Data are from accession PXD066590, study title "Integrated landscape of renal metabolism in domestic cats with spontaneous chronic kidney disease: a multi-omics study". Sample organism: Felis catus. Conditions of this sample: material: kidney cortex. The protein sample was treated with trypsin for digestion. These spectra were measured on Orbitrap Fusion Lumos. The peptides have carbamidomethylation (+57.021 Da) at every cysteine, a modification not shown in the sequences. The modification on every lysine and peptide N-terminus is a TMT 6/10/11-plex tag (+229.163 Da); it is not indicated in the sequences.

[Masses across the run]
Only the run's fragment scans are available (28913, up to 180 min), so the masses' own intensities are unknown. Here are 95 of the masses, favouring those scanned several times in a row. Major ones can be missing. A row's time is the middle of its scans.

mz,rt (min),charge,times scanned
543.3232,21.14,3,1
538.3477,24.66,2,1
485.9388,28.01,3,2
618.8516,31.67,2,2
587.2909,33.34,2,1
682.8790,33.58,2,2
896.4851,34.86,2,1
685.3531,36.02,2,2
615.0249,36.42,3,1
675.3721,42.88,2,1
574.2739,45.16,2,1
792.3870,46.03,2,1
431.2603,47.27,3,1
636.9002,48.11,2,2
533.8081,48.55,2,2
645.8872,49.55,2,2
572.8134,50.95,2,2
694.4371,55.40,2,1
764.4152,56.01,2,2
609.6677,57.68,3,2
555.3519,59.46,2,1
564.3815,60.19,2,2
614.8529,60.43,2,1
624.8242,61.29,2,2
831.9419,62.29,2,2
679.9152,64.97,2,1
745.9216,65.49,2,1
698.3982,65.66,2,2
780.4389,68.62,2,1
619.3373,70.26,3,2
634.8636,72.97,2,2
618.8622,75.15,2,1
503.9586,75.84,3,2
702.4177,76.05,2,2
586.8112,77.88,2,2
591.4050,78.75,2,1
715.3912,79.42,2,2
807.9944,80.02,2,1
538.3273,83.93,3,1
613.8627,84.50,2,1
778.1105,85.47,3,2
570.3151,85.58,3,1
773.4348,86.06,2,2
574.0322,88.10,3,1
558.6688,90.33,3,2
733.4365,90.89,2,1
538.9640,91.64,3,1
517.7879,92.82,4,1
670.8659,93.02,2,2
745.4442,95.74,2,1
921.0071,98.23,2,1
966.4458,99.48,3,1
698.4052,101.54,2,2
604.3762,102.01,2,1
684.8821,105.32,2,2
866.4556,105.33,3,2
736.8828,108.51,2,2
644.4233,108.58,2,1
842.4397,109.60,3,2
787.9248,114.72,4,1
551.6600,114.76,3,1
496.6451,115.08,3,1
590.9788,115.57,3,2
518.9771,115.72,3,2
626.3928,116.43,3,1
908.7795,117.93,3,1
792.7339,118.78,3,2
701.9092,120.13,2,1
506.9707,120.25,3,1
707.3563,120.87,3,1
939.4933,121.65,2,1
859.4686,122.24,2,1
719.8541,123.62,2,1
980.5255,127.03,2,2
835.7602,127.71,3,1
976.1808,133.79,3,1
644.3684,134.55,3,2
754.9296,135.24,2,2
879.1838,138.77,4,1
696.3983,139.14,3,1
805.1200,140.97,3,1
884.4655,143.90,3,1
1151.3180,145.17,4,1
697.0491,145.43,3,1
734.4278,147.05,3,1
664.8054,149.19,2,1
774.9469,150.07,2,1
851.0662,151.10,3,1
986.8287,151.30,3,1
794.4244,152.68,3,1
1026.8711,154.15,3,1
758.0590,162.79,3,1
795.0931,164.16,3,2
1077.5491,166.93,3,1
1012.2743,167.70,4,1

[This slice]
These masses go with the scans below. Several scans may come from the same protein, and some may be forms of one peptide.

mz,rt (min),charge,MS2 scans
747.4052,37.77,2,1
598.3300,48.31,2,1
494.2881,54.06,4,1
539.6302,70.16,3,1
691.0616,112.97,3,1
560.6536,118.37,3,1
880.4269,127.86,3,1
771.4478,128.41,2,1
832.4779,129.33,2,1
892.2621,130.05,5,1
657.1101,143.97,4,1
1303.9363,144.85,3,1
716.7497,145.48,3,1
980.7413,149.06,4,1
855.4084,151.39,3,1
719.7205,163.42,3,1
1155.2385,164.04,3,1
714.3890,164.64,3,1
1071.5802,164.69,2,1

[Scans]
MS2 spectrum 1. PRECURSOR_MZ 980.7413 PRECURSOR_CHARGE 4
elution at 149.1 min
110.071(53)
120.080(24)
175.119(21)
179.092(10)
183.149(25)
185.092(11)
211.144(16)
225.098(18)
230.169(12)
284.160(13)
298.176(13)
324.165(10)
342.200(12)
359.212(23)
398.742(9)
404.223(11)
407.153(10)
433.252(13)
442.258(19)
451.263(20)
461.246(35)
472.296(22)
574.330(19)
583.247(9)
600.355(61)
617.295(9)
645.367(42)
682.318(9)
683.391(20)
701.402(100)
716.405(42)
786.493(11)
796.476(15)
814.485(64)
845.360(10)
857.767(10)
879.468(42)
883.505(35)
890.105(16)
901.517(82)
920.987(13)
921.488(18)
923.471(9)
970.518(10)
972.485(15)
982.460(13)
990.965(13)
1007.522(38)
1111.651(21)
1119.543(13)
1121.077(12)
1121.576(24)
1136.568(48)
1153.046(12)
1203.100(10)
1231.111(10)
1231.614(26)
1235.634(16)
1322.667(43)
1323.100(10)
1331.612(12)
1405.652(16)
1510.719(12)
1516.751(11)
Fragment assignments:
m/z 175.119: y1 +R
m/z 404.223: y4 +GTA
m/z 461.246: y5 +G
m/z 574.330: y6 +L
m/z 645.367: y7 +A
m/z 716.405: y8 +A
m/z 879.468: y9 +Y
m/z 1007.522: y10 +Q
m/z 1136.568: y11 +E
m/z 1235.634: y12 +V
m/z 1322.667: y13 +S
m/z 1516.751: y15 +GH
m/z 990.965: y18²⁺ +WDY
m/z 1331.612: y25²⁺
m/z 359.212: b1 +E
m/z 472.296: b2 +L
m/z 600.355: b3 +Q
m/z 701.402: b4 +T
m/z 814.485: b5 +I
m/z 901.517: b6 +S
m/z 1111.651: b8 +PL
m/z 920.987: b15²⁺
m/z 970.518: b16²⁺ +V
m/z 1121.077: b18²⁺ +WD
m/z 1231.111: b20²⁺ +YG
m/z 1119.543: y11-NH3
m/z 1323.100: y25-NH3²⁺
m/z 683.391: b4-H2O
m/z 796.476: b5-H2O
m/z 883.505: b6-H2O
m/z 786.493: a5
m/z 183.149: internal-PL-CO
m/z 185.092: internal-SP
m/z 211.144: internal-PL
m/z 225.098: internal-SH
m/z 298.176: internal-ISP
m/z 324.165: internal-VSH
m/z 407.153: internal-FSGD
m/z 617.295: internal-PLFSGD
m/z 110.071: H immonium
m/z 120.080: F immonium
m/z 230.169: tag ion
m/z 921.488: b15²⁺ iso1
m/z 1121.576: b18²⁺ iso1
m/z 1231.614: b20²⁺ iso1
Candidate peptides:
1. ELQTISPLFSGDVSHVWDYGHSVEQYAALGGTAR | 99%

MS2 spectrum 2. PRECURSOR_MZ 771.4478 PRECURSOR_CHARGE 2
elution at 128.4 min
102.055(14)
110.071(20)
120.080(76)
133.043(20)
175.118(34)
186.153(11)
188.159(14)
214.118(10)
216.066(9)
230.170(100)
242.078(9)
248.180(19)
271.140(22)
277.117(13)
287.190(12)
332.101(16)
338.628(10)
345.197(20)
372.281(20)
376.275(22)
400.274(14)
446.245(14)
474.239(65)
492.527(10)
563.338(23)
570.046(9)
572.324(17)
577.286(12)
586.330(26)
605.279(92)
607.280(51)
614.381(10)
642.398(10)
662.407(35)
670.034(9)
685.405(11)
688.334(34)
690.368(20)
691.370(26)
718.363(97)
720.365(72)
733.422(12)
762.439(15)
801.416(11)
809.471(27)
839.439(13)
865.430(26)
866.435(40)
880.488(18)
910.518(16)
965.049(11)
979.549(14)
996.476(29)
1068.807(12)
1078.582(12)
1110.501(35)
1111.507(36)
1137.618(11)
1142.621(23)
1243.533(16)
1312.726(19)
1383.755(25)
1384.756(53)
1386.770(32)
Fragment assignments:
m/z 175.118: y1 +R
m/z 733.422: y7
m/z 880.488: y8 +F
m/z 979.549: y9 +V
m/z 1142.621: y10 +Y
m/z 287.190: b1 +G
m/z 400.274: b2 +L
m/z 563.338: b3 +Y
m/z 662.407: b4 +V
m/z 809.471: b5 +F
m/z 910.518: b6 +T
m/z 1137.618: b9-H2O
m/z 372.281: a2
m/z 762.439: prec-H2O²⁺
m/z 120.080: F immonium
m/z 230.170: tag ion
Candidate peptides:
1. GLYVFTGTSIVR | 99%

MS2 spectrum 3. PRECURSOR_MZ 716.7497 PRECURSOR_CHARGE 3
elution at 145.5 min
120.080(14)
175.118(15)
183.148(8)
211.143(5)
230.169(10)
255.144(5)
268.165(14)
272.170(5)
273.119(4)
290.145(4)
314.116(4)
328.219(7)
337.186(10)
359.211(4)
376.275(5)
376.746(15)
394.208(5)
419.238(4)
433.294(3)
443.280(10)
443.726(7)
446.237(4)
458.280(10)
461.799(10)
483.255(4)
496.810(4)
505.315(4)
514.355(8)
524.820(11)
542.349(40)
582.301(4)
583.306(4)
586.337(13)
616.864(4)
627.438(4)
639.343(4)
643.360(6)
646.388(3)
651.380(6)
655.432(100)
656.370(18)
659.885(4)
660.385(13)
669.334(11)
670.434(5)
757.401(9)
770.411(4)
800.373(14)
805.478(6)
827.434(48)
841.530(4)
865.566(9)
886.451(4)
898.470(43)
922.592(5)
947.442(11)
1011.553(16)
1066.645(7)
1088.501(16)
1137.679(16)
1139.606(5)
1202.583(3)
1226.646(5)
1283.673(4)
Fragment assignments:
m/z 175.118: y1 +R
m/z 290.145: y2 +D
m/z 446.237: y4 +GV
m/z 656.370: y6 +PL
m/z 770.411: y7 +N
m/z 827.434: y8 +G
m/z 898.470: y9 +A
m/z 1011.553: y10 +I
m/z 1139.606: y12 +GA
m/z 1226.646: y13 +S
m/z 1283.673: y14 +G
m/z 443.280: b2 +VN
m/z 542.349: b3 +V
m/z 655.432: b4 +L
m/z 865.566: b6 +PL
m/z 922.592: b7 +G
m/z 1066.645: b9 +SG
m/z 1137.679: b10 +A
m/z 273.119: y2-NH3
m/z 639.343: y6-NH3
m/z 514.355: a3
m/z 627.438: a4
m/z 183.148: internal-LP-CO
m/z 211.143: internal-LP
m/z 268.165: internal-PLG
m/z 483.255: internal-PLGSGA
m/z 230.169: tag ion
Candidate peptides:
1. VNVLPLGSGAIAGNPLGVDR | 99%

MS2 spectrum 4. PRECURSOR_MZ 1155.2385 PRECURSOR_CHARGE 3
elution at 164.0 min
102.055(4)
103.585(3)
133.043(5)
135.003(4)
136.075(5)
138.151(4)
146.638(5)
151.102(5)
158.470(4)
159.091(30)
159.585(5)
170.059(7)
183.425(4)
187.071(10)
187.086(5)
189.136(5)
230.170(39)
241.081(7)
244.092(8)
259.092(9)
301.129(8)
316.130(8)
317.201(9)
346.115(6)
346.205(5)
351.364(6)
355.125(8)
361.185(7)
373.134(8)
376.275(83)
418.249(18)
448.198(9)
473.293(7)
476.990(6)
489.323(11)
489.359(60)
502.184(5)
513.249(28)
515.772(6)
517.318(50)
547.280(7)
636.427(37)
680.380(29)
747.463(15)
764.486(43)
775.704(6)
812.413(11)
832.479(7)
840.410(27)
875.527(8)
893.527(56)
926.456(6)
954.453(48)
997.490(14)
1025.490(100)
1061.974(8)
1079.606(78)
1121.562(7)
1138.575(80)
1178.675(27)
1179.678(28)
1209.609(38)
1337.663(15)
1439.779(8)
Fragment assignments:
m/z 376.275: y1 +K
m/z 489.359: y2 +L
m/z 636.427: y3 +F
m/z 764.486: y4 +Q
m/z 893.527: y5 +E
m/z 1079.606: y6 +W
m/z 1178.675: y7 +V
m/z 1439.779: y9 +NF
m/z 317.201: b1 +S
m/z 418.249: b2 +T
m/z 517.318: b3 +V
m/z 680.380: b4 +Y
m/z 840.410: b5 +C
m/z 954.453: b6 +N
m/z 1025.490: b7 +A
m/z 1138.575: b8 +I
m/z 1209.609: b9 +A
m/z 1337.663: b10 +Q
m/z 747.463: y4-NH3
m/z 489.323: a3
m/z 812.413: a5
m/z 926.456: a6
m/z 997.490: a7
m/z 187.071: internal-GE
m/z 241.081: internal-EE-H2O
m/z 244.092: internal-GGE
m/z 259.092: internal-EE
m/z 301.129: internal-WN
m/z 316.130: internal-EW
m/z 346.115: internal-CNA
m/z 361.185: internal-NFV
m/z 373.134: internal-GGEE
m/z 448.198: internal-WNF
m/z 102.055: E immonium
m/z 133.043: C(cam) immonium
m/z 136.075: Y immonium
m/z 159.091: W immonium
m/z 230.170: tag ion
m/z 1179.678: y7 iso1
Candidate peptides:
1. STVYCNAIAQGGEEEWNFVWEQFLK | 99%

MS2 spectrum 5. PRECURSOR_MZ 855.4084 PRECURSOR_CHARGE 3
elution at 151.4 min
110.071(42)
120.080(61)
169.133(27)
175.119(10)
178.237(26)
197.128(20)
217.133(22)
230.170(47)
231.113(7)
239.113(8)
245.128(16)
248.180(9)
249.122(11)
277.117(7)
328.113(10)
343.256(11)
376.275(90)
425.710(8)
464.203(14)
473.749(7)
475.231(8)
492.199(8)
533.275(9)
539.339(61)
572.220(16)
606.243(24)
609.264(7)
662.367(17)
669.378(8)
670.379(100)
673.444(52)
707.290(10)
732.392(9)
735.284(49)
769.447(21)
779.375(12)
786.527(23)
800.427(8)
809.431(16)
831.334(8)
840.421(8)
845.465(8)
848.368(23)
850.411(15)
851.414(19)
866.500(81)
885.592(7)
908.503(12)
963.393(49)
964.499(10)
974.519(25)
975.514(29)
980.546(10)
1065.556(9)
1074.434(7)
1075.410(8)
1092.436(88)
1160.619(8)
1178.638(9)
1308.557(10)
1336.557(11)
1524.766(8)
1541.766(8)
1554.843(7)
Fragment assignments: none made
Candidate peptides: no peptide assigned

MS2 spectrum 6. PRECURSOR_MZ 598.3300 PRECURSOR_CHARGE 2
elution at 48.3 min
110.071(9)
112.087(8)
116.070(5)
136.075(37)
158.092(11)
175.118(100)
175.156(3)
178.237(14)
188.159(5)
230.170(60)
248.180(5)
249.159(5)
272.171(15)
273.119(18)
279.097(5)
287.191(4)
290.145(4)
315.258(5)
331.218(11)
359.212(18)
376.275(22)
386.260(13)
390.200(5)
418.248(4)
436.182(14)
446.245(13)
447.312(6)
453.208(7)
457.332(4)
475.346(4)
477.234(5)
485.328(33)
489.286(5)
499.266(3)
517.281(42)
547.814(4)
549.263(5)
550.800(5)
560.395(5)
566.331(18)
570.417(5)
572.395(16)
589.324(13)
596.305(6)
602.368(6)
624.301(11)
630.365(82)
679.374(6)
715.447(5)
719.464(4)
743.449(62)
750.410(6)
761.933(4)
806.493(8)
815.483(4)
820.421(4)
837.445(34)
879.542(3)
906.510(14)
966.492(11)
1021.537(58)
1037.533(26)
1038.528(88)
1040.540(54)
Fragment assignments:
m/z 175.118: y1 +R
m/z 290.145: y2 +D
m/z 453.208: y3 +Y
m/z 679.374: y5 +LL
m/z 750.410: y6 +A
m/z 837.445: y7 +S
m/z 359.212: b1 +E
m/z 446.245: b2 +S
m/z 517.281: b3 +A
m/z 630.365: b4 +L
m/z 743.449: b5 +L
m/z 906.510: b6 +Y
m/z 1021.537: b7 +D
m/z 158.092: y1-NH3
m/z 273.119: y2-NH3
m/z 436.182: y3-NH3
m/z 549.263: y4-NH3
m/z 820.421: y7-NH3
m/z 499.266: b3-H2O
m/z 331.218: a1
m/z 418.248: a2
m/z 489.286: a3
m/z 602.368: a4
m/z 589.324: prec-H2O²⁺
m/z 279.097: internal-YD
m/z 112.087: R-NH3 immonium
m/z 136.075: Y immonium
m/z 230.170: tag ion
Candidate peptides:
1. ESALLYDR | 99%

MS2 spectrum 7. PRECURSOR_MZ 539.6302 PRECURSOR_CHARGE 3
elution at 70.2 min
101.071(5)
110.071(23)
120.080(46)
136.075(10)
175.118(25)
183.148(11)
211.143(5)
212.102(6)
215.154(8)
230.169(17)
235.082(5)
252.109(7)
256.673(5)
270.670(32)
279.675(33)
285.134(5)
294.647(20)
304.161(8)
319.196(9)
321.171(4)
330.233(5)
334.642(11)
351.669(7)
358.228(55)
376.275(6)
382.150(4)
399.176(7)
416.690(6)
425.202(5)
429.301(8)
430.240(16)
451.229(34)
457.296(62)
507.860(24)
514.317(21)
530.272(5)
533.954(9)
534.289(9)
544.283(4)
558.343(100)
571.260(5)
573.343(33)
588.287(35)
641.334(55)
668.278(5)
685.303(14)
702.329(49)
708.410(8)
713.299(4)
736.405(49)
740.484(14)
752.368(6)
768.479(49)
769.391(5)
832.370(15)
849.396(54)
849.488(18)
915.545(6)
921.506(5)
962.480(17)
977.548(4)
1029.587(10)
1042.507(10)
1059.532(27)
Fragment assignments:
m/z 175.118: y1 +R
m/z 304.161: y2 +E
m/z 451.229: y3 +F
m/z 588.287: y4 +H
m/z 294.647: y4²⁺
m/z 702.329: y5 +N
m/z 351.669: y5²⁺
m/z 849.396: y6 +F
m/z 425.202: y6²⁺
m/z 962.480: y7 +L
m/z 1059.532: y8 +P
m/z 530.272: y8²⁺
m/z 358.228: b1 +Q
m/z 457.296: b2 +V
m/z 558.343: b3 +T
m/z 768.479: b5 +PL
m/z 915.545: b6 +F
m/z 1029.587: b7 +N
m/z 571.260: y4-NH3
m/z 685.303: y5-NH3
m/z 832.370: y6-NH3
m/z 416.690: y6-NH3²⁺
m/z 1042.507: y8-NH3
m/z 330.233: a1
m/z 429.301: a2
m/z 740.484: a5
m/z 533.954: prec-NH3³⁺
m/z 183.148: internal-PL-CO
m/z 211.143: internal-PL
m/z 252.109: internal-NH
m/z 285.134: internal-HF
m/z 399.176: internal-FNH
m/z 101.071: Q immonium
m/z 110.071: H immonium
m/z 120.080: F immonium
m/z 230.169: tag ion
m/z 534.289: prec-NH3³⁺ iso1
Candidate peptides:
1. QVTPLFNHFER | 99%

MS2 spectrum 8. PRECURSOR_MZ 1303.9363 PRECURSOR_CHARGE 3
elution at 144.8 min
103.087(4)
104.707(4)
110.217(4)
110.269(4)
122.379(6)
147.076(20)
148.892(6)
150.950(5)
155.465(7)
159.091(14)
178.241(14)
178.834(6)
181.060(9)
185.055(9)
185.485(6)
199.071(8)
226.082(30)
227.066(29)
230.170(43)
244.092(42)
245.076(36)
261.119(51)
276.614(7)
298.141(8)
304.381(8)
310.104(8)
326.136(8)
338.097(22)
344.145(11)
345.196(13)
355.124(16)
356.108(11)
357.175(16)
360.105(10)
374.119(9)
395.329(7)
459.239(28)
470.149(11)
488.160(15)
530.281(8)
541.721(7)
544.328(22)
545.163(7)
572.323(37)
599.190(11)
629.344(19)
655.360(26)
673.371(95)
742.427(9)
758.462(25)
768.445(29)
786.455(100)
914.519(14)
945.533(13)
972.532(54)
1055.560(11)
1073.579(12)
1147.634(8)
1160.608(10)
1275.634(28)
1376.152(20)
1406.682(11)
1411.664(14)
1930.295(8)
Fragment assignments:
m/z 147.076: y1 +Q
m/z 261.119: y2 +N
m/z 345.196: b1 +D
m/z 459.239: b2 +N
m/z 572.323: b3 +L
m/z 673.371: b4 +T
m/z 786.455: b5 +L
m/z 972.532: b6 +W
m/z 1073.579: b7 +T
m/z 1160.608: b8 +S
m/z 1275.634: b9 +D
m/z 1406.682: b10 +M
m/z 244.092: y2-NH3
m/z 488.160: y4-NH3
m/z 655.360: b4-H2O
m/z 768.445: b5-H2O
m/z 1055.560: b7-H2O
m/z 544.328: a3
m/z 758.462: a5
m/z 227.066: internal-ED-H2O
m/z 245.076: internal-ED
m/z 326.136: internal-DVE-H2O
m/z 344.145: internal-DVE
m/z 356.108: internal-EDE-H2O
m/z 357.175: internal-LQD
m/z 374.119: internal-EDE
m/z 159.091: W immonium
m/z 230.170: tag ion
Candidate peptides:
1. DNLTLWTSDMQGDGEEQNKEALQDVEDENQ | 90%

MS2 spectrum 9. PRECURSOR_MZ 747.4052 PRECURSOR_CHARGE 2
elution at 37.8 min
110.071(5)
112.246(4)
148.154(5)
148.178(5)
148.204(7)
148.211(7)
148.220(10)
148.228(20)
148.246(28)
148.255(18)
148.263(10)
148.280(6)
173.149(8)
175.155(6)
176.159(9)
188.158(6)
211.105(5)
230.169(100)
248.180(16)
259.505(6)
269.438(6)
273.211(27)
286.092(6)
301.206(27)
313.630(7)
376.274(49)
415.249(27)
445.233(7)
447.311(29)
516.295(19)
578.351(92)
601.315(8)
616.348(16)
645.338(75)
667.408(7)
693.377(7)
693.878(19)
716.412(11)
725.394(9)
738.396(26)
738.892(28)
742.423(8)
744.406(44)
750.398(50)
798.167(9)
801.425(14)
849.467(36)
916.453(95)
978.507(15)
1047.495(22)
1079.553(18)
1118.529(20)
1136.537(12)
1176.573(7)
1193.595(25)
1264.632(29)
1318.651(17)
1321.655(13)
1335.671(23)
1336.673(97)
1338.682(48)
Fragment assignments:
m/z 376.274: y1 +K
m/z 447.311: y2 +A
m/z 578.351: y3 +M
m/z 693.377: y4 +D
m/z 750.398: y5 +G
m/z 849.467: y6 +V
m/z 978.507: y7 +E
m/z 1079.553: y8 +T
m/z 1193.595: y9 +N
m/z 301.206: b1 +A
m/z 415.249: b2 +N
m/z 516.295: b3 +T
m/z 645.338: b4 +E
m/z 744.406: b5 +V
m/z 801.425: b6 +G
m/z 916.453: b7 +D
m/z 1047.495: b8 +M
m/z 1118.529: b9 +A
m/z 1176.573: y9-NH3
m/z 273.211: a1
m/z 716.412: a5
m/z 738.396: prec-H2O²⁺
m/z 738.892: prec-NH3²⁺
m/z 230.169: tag ion
Candidate peptides:
1. ANTEVGDMAK | 99%

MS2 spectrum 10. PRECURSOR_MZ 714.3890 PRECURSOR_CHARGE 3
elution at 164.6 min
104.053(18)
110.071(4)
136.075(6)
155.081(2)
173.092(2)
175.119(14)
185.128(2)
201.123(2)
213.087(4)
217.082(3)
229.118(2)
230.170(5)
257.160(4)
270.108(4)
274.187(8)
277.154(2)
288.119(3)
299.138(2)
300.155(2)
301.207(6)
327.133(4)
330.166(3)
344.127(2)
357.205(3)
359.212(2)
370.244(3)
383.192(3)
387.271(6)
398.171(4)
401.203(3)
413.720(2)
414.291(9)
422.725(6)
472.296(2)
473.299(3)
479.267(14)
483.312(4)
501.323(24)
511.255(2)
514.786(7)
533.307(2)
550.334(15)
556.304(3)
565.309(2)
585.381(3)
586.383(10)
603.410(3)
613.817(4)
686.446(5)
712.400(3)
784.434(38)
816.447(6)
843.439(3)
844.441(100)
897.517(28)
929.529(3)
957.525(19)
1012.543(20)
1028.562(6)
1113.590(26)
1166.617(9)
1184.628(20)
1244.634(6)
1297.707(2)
Fragment assignments:
m/z 175.119: y1 +R
m/z 274.187: y2 +V
m/z 387.271: y3 +L
m/z 550.334: y4 +Y
m/z 357.205: y5²⁺ +Y
m/z 784.434: y6 +A
m/z 897.517: y7 +L
m/z 1012.543: y8 +D
m/z 1113.590: y9 +T
m/z 1184.628: y10 +A
m/z 1297.707: y11 +L
m/z 301.207: b1 +A
m/z 414.291: b2 +L
m/z 501.323: b3 +S
m/z 844.441: b6 +PDM
m/z 957.525: b7 +L
m/z 1028.562: b8 +A
m/z 1244.634: b10 +TD
m/z 257.160: y2-NH3
m/z 370.244: y3-NH3
m/z 533.307: y4-NH3
m/z 1166.617: y10-H2O
m/z 483.312: b3-H2O
m/z 816.447: a6
m/z 929.529: a7
m/z 155.081: internal-AT-H2O
m/z 173.092: internal-AT
m/z 185.128: internal-LA
m/z 201.123: internal-LS
m/z 213.087: internal-PD
m/z 217.082: internal-TD
m/z 229.118: internal-DL
m/z 270.108: internal-ATD-H2O
m/z 277.154: internal-YL
m/z 288.119: internal-ATD
m/z 299.138: internal-YY-CO
m/z 300.155: internal-DLA
m/z 327.133: internal-YY
m/z 330.166: internal-TDL
m/z 344.127: internal-PDM
m/z 398.171: internal-AYY
m/z 401.203: internal-LATD
m/z 511.255: internal-LAYY
m/z 104.053: M immonium
m/z 136.075: Y immonium
m/z 230.170: tag ion
Candidate peptides:
1. ALSPDMLATDLAYYLVR | 99%

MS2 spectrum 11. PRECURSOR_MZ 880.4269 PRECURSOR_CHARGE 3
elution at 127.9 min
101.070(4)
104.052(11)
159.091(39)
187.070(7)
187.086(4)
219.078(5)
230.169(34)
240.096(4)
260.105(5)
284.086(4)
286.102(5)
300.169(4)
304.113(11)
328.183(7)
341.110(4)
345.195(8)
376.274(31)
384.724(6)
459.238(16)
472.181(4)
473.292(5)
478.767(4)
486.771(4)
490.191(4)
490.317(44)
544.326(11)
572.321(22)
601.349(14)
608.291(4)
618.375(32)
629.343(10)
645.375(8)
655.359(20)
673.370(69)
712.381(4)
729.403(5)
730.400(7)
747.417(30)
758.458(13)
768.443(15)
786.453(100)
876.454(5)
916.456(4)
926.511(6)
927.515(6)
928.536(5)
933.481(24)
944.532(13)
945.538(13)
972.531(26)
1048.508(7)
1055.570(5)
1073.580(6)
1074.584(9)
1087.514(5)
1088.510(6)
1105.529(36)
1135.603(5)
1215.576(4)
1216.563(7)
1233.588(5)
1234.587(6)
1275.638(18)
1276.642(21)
Compared with scan 8, the neutral mass is about 1270.53 Da lighter. Shared peaks include scan 8's b1, b2, b3, b4, b5, b6, b7 and b9.
Fragment assignments:
m/z 376.274: y1 +K
m/z 490.317: y2 +N
m/z 618.375: y3 +Q
m/z 747.417: y4 +E
m/z 876.454: y5 +E
m/z 933.481: y6 +G
m/z 1048.508: y7 +D
m/z 1105.529: y8 +G
m/z 1233.588: y9 +Q
m/z 345.195: b1 +D
m/z 459.238: b2 +N
m/z 572.321: b3 +L
m/z 673.370: b4 +T
m/z 786.453: b5 +L
m/z 972.531: b6 +W
m/z 1073.580: b7 +T
m/z 1275.638: b9 +SD
m/z 473.292: y2-NH3
m/z 601.349: y3-NH3
m/z 729.403: y4-H2O
m/z 916.456: y6-NH3
m/z 1087.514: y8-H2O
m/z 1088.510: y8-NH3
m/z 1215.576: y9-H2O
m/z 1216.563: y9-NH3
m/z 608.291: y9-H2O²⁺
m/z 655.359: b4-H2O
m/z 768.443: b5-H2O
m/z 1055.570: b7-H2O
m/z 544.326: a3
m/z 645.375: a4
m/z 758.458: a5
m/z 944.532: a6
m/z 187.070: internal-GE
m/z 260.105: internal-MQ
m/z 286.102: internal-TSD-H2O
m/z 300.169: internal-LW
m/z 304.113: internal-TSD
m/z 490.191: internal-WTSD
m/z 101.070: Q immonium
m/z 104.052: M immonium
m/z 159.091: W immonium
m/z 230.169: tag ion
m/z 945.538: a6 iso1
m/z 1234.587: y9 iso1
m/z 1276.642: b9 iso1
Candidate peptides:
1. DNLTLWTSDMQGDGEEQNK | 99%

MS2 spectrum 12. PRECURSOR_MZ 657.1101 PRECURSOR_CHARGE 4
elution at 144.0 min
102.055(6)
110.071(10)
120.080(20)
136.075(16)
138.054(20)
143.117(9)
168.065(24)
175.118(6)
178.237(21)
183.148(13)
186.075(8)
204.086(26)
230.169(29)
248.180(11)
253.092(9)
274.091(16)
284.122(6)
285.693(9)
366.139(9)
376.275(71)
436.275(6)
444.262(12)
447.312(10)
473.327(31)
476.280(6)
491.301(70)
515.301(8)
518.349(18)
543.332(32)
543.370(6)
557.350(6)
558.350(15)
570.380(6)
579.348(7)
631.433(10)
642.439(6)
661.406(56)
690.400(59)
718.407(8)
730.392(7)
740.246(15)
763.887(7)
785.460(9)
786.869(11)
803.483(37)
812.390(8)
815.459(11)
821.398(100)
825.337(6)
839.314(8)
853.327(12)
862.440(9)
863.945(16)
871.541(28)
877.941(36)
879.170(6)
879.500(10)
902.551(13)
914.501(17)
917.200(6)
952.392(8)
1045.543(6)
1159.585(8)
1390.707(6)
Fragment assignments:
m/z 376.275: y1 +K
m/z 491.301: y2 +D
m/z 661.406: y4 +GI
m/z 871.541: y6 +PI
m/z 436.275: y6²⁺
m/z 862.440: y14²⁺
m/z 444.262: b2 +DV
m/z 543.332: b3 +V
m/z 690.400: b4 +F
m/z 803.483: b5 +I
m/z 902.551: b6 +V
m/z 763.887: b12²⁺
m/z 821.398: b13²⁺ +D
m/z 877.941: b14²⁺ +I
m/z 812.390: b13-H2O²⁺
m/z 253.092: internal-DH
m/z 102.055: E immonium
m/z 110.071: H immonium
m/z 120.080: F immonium
m/z 230.169: tag ion
Candidate peptides:
1. DVVFIVGEGEDHDIPIGIDK | 99%

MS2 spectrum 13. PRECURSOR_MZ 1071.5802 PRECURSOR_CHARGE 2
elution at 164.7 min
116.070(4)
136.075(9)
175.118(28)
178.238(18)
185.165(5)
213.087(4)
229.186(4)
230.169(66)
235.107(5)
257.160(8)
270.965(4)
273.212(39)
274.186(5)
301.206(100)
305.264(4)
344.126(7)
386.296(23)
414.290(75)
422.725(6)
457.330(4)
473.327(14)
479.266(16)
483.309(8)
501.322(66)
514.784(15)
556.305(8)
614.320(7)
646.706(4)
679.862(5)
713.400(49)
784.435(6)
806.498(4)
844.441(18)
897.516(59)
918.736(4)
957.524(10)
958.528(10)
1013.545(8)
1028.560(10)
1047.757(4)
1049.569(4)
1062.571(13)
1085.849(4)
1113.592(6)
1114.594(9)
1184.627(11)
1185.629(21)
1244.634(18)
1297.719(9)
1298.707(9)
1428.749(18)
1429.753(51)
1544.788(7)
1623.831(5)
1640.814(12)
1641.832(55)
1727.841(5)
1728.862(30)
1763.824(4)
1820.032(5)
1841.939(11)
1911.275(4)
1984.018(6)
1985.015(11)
Fragment assignments:
m/z 175.118: y1 +R
m/z 274.186: y2 +V
m/z 784.435: y6
m/z 897.516: y7 +L
m/z 1113.592: y9 +TD
m/z 1184.627: y10 +A
m/z 1297.719: y11 +L
m/z 1640.814: y14 +PDM
m/z 301.206: b1 +A
m/z 414.290: b2 +L
m/z 501.322: b3 +S
m/z 713.400: b5 +PD
m/z 844.441: b6 +M
m/z 957.524: b7 +L
m/z 1028.560: b8 +A
m/z 1244.634: b10 +TD
m/z 1428.749: b12 +LA
m/z 257.160: y2-NH3
m/z 483.309: b3-H2O
m/z 273.212: a1
m/z 386.296: a2
m/z 473.327: a3
m/z 1062.571: prec-NH3²⁺
m/z 213.087: internal-PD
m/z 235.107: internal-AY
m/z 344.126: internal-PDM
m/z 136.075: Y immonium
m/z 230.169: tag ion
m/z 958.528: b7 iso1
m/z 1114.594: y9 iso1
m/z 1185.629: y10 iso1
m/z 1429.753: b12 iso1
m/z 1641.832: y14 iso1
Candidate peptides:
1. ALSPDMLATDLAYYLVR at M+1 | 99%

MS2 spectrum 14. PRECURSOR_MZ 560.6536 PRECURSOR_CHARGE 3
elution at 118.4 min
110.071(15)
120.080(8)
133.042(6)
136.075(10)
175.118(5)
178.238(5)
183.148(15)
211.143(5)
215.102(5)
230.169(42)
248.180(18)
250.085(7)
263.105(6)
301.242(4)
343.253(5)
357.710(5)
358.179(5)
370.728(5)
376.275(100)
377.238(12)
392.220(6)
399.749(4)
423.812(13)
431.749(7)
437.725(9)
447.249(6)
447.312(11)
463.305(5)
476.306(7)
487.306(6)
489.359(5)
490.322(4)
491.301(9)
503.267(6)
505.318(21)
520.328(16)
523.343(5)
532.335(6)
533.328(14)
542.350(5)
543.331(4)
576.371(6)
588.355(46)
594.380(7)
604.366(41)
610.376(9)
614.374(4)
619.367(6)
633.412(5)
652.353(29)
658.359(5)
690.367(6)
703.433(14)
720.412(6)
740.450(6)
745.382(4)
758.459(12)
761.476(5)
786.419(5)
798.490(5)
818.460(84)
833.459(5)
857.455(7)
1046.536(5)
Fragment assignments:
m/z 376.275: y1 +K
m/z 505.318: y2 +E
m/z 652.353: y3 +M[+15.9949]
m/z 431.749: y5²⁺ +PI
m/z 377.238: b1 +F
m/z 476.306: b2 +V
m/z 533.328: b3 +G
m/z 604.366: b4 +A
m/z 703.433: b5 +V
m/z 818.460: b6 +D
m/z 487.306: y2-H2O
m/z 588.355: y3-CH4SO
m/z 798.490: y5-CH4SO
m/z 399.749: y5-CH4SO²⁺
m/z 576.371: a4
m/z 183.148: internal-PI-CO
m/z 211.143: internal-PI
m/z 215.102: internal-VD
m/z 358.179: internal-PIM[+15.9949]
m/z 120.080: F immonium
m/z 230.169: tag ion
Candidate peptides:
1. FVGAVDPIM[+15.9949]EK | 99%

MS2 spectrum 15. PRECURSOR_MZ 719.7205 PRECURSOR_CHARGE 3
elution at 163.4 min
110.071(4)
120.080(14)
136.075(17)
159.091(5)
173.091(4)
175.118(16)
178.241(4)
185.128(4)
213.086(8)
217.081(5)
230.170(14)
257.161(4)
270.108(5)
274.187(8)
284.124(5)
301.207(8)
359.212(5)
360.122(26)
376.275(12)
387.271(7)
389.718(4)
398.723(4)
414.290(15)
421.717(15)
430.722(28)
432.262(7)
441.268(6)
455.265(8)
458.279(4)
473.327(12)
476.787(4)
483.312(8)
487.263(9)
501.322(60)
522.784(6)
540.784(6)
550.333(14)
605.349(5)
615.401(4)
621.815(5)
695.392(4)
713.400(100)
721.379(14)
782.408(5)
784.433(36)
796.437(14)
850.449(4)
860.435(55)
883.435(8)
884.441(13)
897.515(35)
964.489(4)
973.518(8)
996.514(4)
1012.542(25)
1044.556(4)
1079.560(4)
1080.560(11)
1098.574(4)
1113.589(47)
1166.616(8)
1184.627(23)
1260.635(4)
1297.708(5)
Relative to scan 10, this peptide measures about 15.99 Da heavier. The peaks in common include scan 10's y3, y4, y6, y7, y8, y9, y10 and y11. Moved by the same mass: that scan's b6 to 860.435, b7 to 973.518, b8 to 1044.556, b10 to 1260.635.
Fragment assignments:
m/z 175.118: y1 +R
m/z 274.187: y2 +V
m/z 387.271: y3 +L
m/z 550.333: y4 +Y
m/z 784.433: y6 +AY
m/z 897.515: y7 +L
m/z 1012.542: y8 +D
m/z 1113.589: y9 +T
m/z 1184.627: y10 +A
m/z 1297.708: y11 +L
m/z 301.207: b1 +A
m/z 414.290: b2 +L
m/z 501.322: b3 +S
m/z 713.400: b5 +PD
m/z 860.435: b6 +M[+15.9949]
m/z 973.518: b7 +L
m/z 1044.556: b8 +A
m/z 1260.635: b10 +TD
m/z 257.161: y2-NH3
m/z 1166.616: y10-H2O
m/z 483.312: b3-H2O
m/z 695.392: b5-H2O
m/z 796.437: b6-CH4SO
m/z 473.327: a3
m/z 173.091: internal-AT
m/z 185.128: internal-LA
m/z 213.086: internal-PD
m/z 217.081: internal-TD
m/z 360.122: internal-PDM[+15.9949]
m/z 136.075: Y immonium
m/z 230.170: tag ion
Candidate peptides:
1. ALSPDM[+15.9949]LATDLAYYLVR | 99%

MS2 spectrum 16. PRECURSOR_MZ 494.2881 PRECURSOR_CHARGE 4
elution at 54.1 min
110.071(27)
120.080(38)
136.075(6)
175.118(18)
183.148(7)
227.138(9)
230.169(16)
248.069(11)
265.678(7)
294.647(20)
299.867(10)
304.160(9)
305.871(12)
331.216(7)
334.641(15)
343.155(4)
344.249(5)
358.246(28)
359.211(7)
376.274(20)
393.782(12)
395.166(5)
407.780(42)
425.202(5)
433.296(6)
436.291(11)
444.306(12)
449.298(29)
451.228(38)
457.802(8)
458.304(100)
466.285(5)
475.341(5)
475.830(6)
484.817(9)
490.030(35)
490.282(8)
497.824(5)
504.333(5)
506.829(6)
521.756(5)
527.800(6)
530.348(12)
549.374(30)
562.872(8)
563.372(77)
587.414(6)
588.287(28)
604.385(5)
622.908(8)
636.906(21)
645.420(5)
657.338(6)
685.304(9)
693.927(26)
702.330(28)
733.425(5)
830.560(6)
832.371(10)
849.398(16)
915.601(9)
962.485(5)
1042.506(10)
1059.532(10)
Against scan 7, this peptide measures about 357.25 Da heavier. The peaks in common include scan 7's y3, y4, y4²⁺, y5, y6, y6²⁺, y7 and y8. Shifted by that mass: scan 7's b3 to 915.601 (b4 here).
Fragment assignments:
m/z 175.118: y1 +R
m/z 304.160: y2 +E
m/z 451.228: y3 +F
m/z 588.287: y4 +H
m/z 294.647: y4²⁺
m/z 702.330: y5 +N
m/z 849.398: y6 +F
m/z 425.202: y6²⁺
m/z 962.485: y7 +L
m/z 1059.532: y8 +P
m/z 358.246: b2²⁺ +KQ
m/z 407.780: b3²⁺ +V
m/z 915.601: b4 +T
m/z 458.304: b4²⁺
m/z 506.829: b5²⁺ +P
m/z 563.372: b6²⁺ +L
m/z 636.906: b7²⁺ +F
m/z 693.927: b8²⁺ +N
m/z 685.304: y5-NH3
m/z 343.155: y5-NH3²⁺
m/z 832.371: y6-NH3
m/z 1042.506: y8-NH3
m/z 521.756: y8-NH3²⁺
m/z 449.298: b4-H2O²⁺
m/z 497.824: b5-H2O²⁺
m/z 490.030: prec-NH3⁴⁺
m/z 110.071: H immonium
m/z 120.080: F immonium
m/z 230.169: tag ion
m/z 490.282: prec-NH3⁴⁺ iso1
Candidate peptides:
1. KQVTPLFNHFER | 99%

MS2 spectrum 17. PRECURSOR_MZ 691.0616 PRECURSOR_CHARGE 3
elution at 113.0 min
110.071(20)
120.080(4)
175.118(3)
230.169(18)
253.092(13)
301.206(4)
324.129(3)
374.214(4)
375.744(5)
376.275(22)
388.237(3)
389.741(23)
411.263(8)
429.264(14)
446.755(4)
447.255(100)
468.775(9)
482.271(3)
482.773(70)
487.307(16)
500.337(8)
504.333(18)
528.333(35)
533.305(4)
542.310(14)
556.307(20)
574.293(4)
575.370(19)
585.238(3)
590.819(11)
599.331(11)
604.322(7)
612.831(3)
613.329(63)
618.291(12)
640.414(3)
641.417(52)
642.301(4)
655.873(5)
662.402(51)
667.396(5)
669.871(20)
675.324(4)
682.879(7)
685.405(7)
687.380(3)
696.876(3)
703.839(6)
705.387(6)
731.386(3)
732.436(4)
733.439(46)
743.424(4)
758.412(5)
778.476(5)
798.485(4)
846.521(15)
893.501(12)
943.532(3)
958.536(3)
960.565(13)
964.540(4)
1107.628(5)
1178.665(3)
Fragment assignments:
m/z 376.275: y1 +K
m/z 504.333: y2 +Q
m/z 575.370: y3 +A
m/z 662.402: y4 +S
m/z 733.439: y5 +A
m/z 846.521: y6 +L
m/z 960.565: y7 +N
m/z 1107.628: y8 +F
m/z 1178.665: y9 +A
m/z 301.206: b1 +A
m/z 429.264: b2 +Q
m/z 528.333: b3 +V
m/z 641.417: b4 +I
m/z 778.476: b5 +H
m/z 389.741: b5²⁺
m/z 893.501: b6 +D
m/z 447.255: b6²⁺
m/z 964.540: b7 +A
m/z 482.773: b7²⁺
m/z 556.307: b8²⁺ +F
m/z 613.329: b9²⁺ +N
m/z 669.871: b10²⁺ +L
m/z 705.387: b11²⁺ +A
m/z 487.307: y2-NH3
m/z 943.532: y7-NH3
m/z 604.322: b9-H2O²⁺
m/z 696.876: b11-NH3²⁺
m/z 500.337: a3
m/z 253.092: internal-HD
m/z 324.129: internal-HDA
m/z 110.071: H immonium
m/z 120.080: F immonium
m/z 230.169: tag ion
Candidate peptides:
1. AQVIHDAFNLASAQK | 99%

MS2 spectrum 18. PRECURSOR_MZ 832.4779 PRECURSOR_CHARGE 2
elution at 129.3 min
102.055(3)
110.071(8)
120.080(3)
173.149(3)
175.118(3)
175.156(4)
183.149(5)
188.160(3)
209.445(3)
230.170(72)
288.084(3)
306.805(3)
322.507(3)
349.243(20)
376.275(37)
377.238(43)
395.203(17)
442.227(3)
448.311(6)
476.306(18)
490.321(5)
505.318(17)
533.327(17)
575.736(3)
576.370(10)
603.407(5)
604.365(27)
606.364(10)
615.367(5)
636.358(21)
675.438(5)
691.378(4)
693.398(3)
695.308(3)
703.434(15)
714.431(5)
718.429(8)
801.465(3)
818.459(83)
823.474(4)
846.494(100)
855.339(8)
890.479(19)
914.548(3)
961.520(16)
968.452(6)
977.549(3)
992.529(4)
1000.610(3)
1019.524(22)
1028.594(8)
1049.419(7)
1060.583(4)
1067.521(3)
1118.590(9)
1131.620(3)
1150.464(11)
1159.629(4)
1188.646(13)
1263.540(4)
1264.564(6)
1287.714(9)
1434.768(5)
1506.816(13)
Compared with scan 14, this peptide measures about 16.00 Da lighter. The peaks in common include scan 14's b1, b2, b3, b4, b5, b6, y1 and y2. Shifted by that mass: that scan's y3 to 636.358.
Fragment assignments:
m/z 376.275: y1 +K
m/z 505.318: y2 +E
m/z 636.358: y3 +M
m/z 846.494: y5 +PI
m/z 961.520: y6 +D
m/z 1060.583: y7 +V
m/z 1131.620: y8 +A
m/z 1188.646: y9 +G
m/z 1287.714: y10 +V
m/z 377.238: b1 +F
m/z 476.306: b2 +V
m/z 533.327: b3 +G
m/z 604.365: b4 +A
m/z 703.434: b5 +V
m/z 818.459: b6 +D
m/z 1028.594: b8 +PI
m/z 1159.629: b9 +M
m/z 349.243: a1
m/z 448.311: a2
m/z 576.370: a4
m/z 675.438: a5
m/z 823.474: prec-H2O²⁺
m/z 102.055: E immonium
m/z 120.080: F immonium
m/z 230.170: tag ion
Candidate peptides:
1. FVGAVDPIMEK | 99%
Further peaks fit a co-eluting peptide: TGNLVSLSAQNLVDCSTEK [z=3] - y3 606.364, b4 615.367, y4 693.398, b5 714.431, b6 801.465, b7 914.548, y6 968.452, y7 1067.521

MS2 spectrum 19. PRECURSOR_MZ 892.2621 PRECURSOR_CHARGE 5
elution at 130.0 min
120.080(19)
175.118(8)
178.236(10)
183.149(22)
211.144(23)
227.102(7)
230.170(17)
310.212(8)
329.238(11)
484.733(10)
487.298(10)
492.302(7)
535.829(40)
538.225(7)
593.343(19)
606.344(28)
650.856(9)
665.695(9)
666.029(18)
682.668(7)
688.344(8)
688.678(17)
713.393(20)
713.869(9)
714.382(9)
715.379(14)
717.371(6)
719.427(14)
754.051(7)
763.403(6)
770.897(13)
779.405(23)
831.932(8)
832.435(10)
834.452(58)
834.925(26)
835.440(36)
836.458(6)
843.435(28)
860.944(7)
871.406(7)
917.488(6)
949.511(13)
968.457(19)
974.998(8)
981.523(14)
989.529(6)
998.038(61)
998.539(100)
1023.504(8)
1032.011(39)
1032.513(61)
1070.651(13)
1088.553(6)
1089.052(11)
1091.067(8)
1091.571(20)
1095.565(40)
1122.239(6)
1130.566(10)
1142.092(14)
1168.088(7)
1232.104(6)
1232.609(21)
Fragment assignments:
m/z 175.118: y1 +R
m/z 487.298: y5
m/z 713.393: y7 +PE
m/z 1070.651: y8 +K
m/z 535.829: y8²⁺
m/z 593.343: y9²⁺ +D
m/z 650.856: y10²⁺ +D
m/z 715.379: y11²⁺ +E
m/z 779.405: y12²⁺ +Q
m/z 843.435: y13²⁺ +Q
m/z 949.511: y15²⁺ +LV
m/z 998.038: y16²⁺ +P
m/z 665.695: y16³⁺
m/z 1091.067: y18²⁺ +GE
m/z 329.238: b1 +V
m/z 492.302: b2 +Y
m/z 606.344: b3 +N
m/z 719.427: b4 +L
m/z 834.452: b5 +D
m/z 981.523: b6 +F
m/z 1095.565: b7 +N
m/z 713.869: b10²⁺ +PPH
m/z 763.403: b11²⁺ +V
m/z 831.932: b12²⁺ +H
m/z 1032.011: b16²⁺
m/z 688.344: b16³⁺
m/z 1088.553: b17²⁺ +I
m/z 1232.104: b20²⁺ +TGE
m/z 770.897: y12-NH3²⁺
m/z 834.925: y13-NH3²⁺
m/z 989.529: y16-NH3²⁺
m/z 1023.504: b16-NH3²⁺
m/z 1130.566: b18-NH3²⁺
m/z 183.149: internal-PL-CO
m/z 211.144: internal-PL
m/z 227.102: internal-EP
m/z 310.212: internal-PLV
m/z 120.080: F immonium
m/z 230.170: tag ion
m/z 666.029: y16³⁺ iso1
m/z 688.678: b16³⁺ iso1
m/z 832.435: b12²⁺ iso1
m/z 998.539: y16²⁺ iso1
m/z 1032.513: b16²⁺ iso1
m/z 1089.052: b17²⁺ iso1
m/z 1091.571: y18²⁺ iso1
Candidate peptides:
1. VYNLDFNPPHVHGIDDITGEPLVQQEDDKPEAVAAR | 99%

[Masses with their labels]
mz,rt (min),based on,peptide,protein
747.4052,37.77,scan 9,ANTEVGDMAK,AK4
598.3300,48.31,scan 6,ESALLYDR,ANPEP
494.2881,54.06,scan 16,KQVTPLFNHFER,ANPEP
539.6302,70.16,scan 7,QVTPLFNHFER,ANPEP
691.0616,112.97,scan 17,AQVIHDAFNLASAQK,ANPEP
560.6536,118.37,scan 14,FVGAVDPIM[+15.9949]EK,ASL
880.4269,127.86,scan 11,DNLTLWTSDMQGDGEEQNK,YWHAE
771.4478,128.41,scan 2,GLYVFTGTSIVR,a variant or close relative of ANPEP
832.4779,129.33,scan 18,FVGAVDPIMEK,ASL
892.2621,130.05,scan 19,VYNLDFNPPHVHGIDDITGEPLVQQEDDKPEAVAAR,AK4
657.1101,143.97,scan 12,DVVFIVGEGEDHDIPIGIDK,FKBP5
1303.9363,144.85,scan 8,DNLTLWTSDMQGDGEEQNKEALQDVEDENQ,YWHAE
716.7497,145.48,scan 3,VNVLPLGSGAIAGNPLGVDR,ASL
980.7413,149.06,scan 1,ELQTISPLFSGDVSHVWDYGHSVEQYAALGGTAR,ASL
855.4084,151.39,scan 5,no label,-
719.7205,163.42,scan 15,ALSPDM[+15.9949]LATDLAYYLVR,ASL
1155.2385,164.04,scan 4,STVYCNAIAQGGEEEWNFVWEQFLK,ANPEP
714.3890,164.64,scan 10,ALSPDMLATDLAYYLVR,ASL
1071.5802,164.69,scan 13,ALSPDMLATDLAYYLVR at M+1,ASL

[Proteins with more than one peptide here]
- Scans 1, 3, 10, 13, 14, 15 and 18: 4 peptides of Argininosuccinate lyase (ASL, A0ABI7XTX6). These scans cover residues 13-23, 194-213, 363-379 and 412-445 of its 464 residues.
- Scans 2, 4, 6, 7, 16 and 17: 6 peptides of Aminopeptidase N (ANPEP, P79171) or of its close relatives.
- Scans 8 and 11: 2 peptides of 14-3-3 domain-containing protein (YWHAE, A0ABI8AMS9). These scans cover residues 226-255 of its 255 residues.
- Scans 9 and 19: 2 peptides of Adenylate kinase 4, mitochondrial (AK4, A0ABI7YM48). These scans cover residues 46-55 and 135-170 of its 223 residues.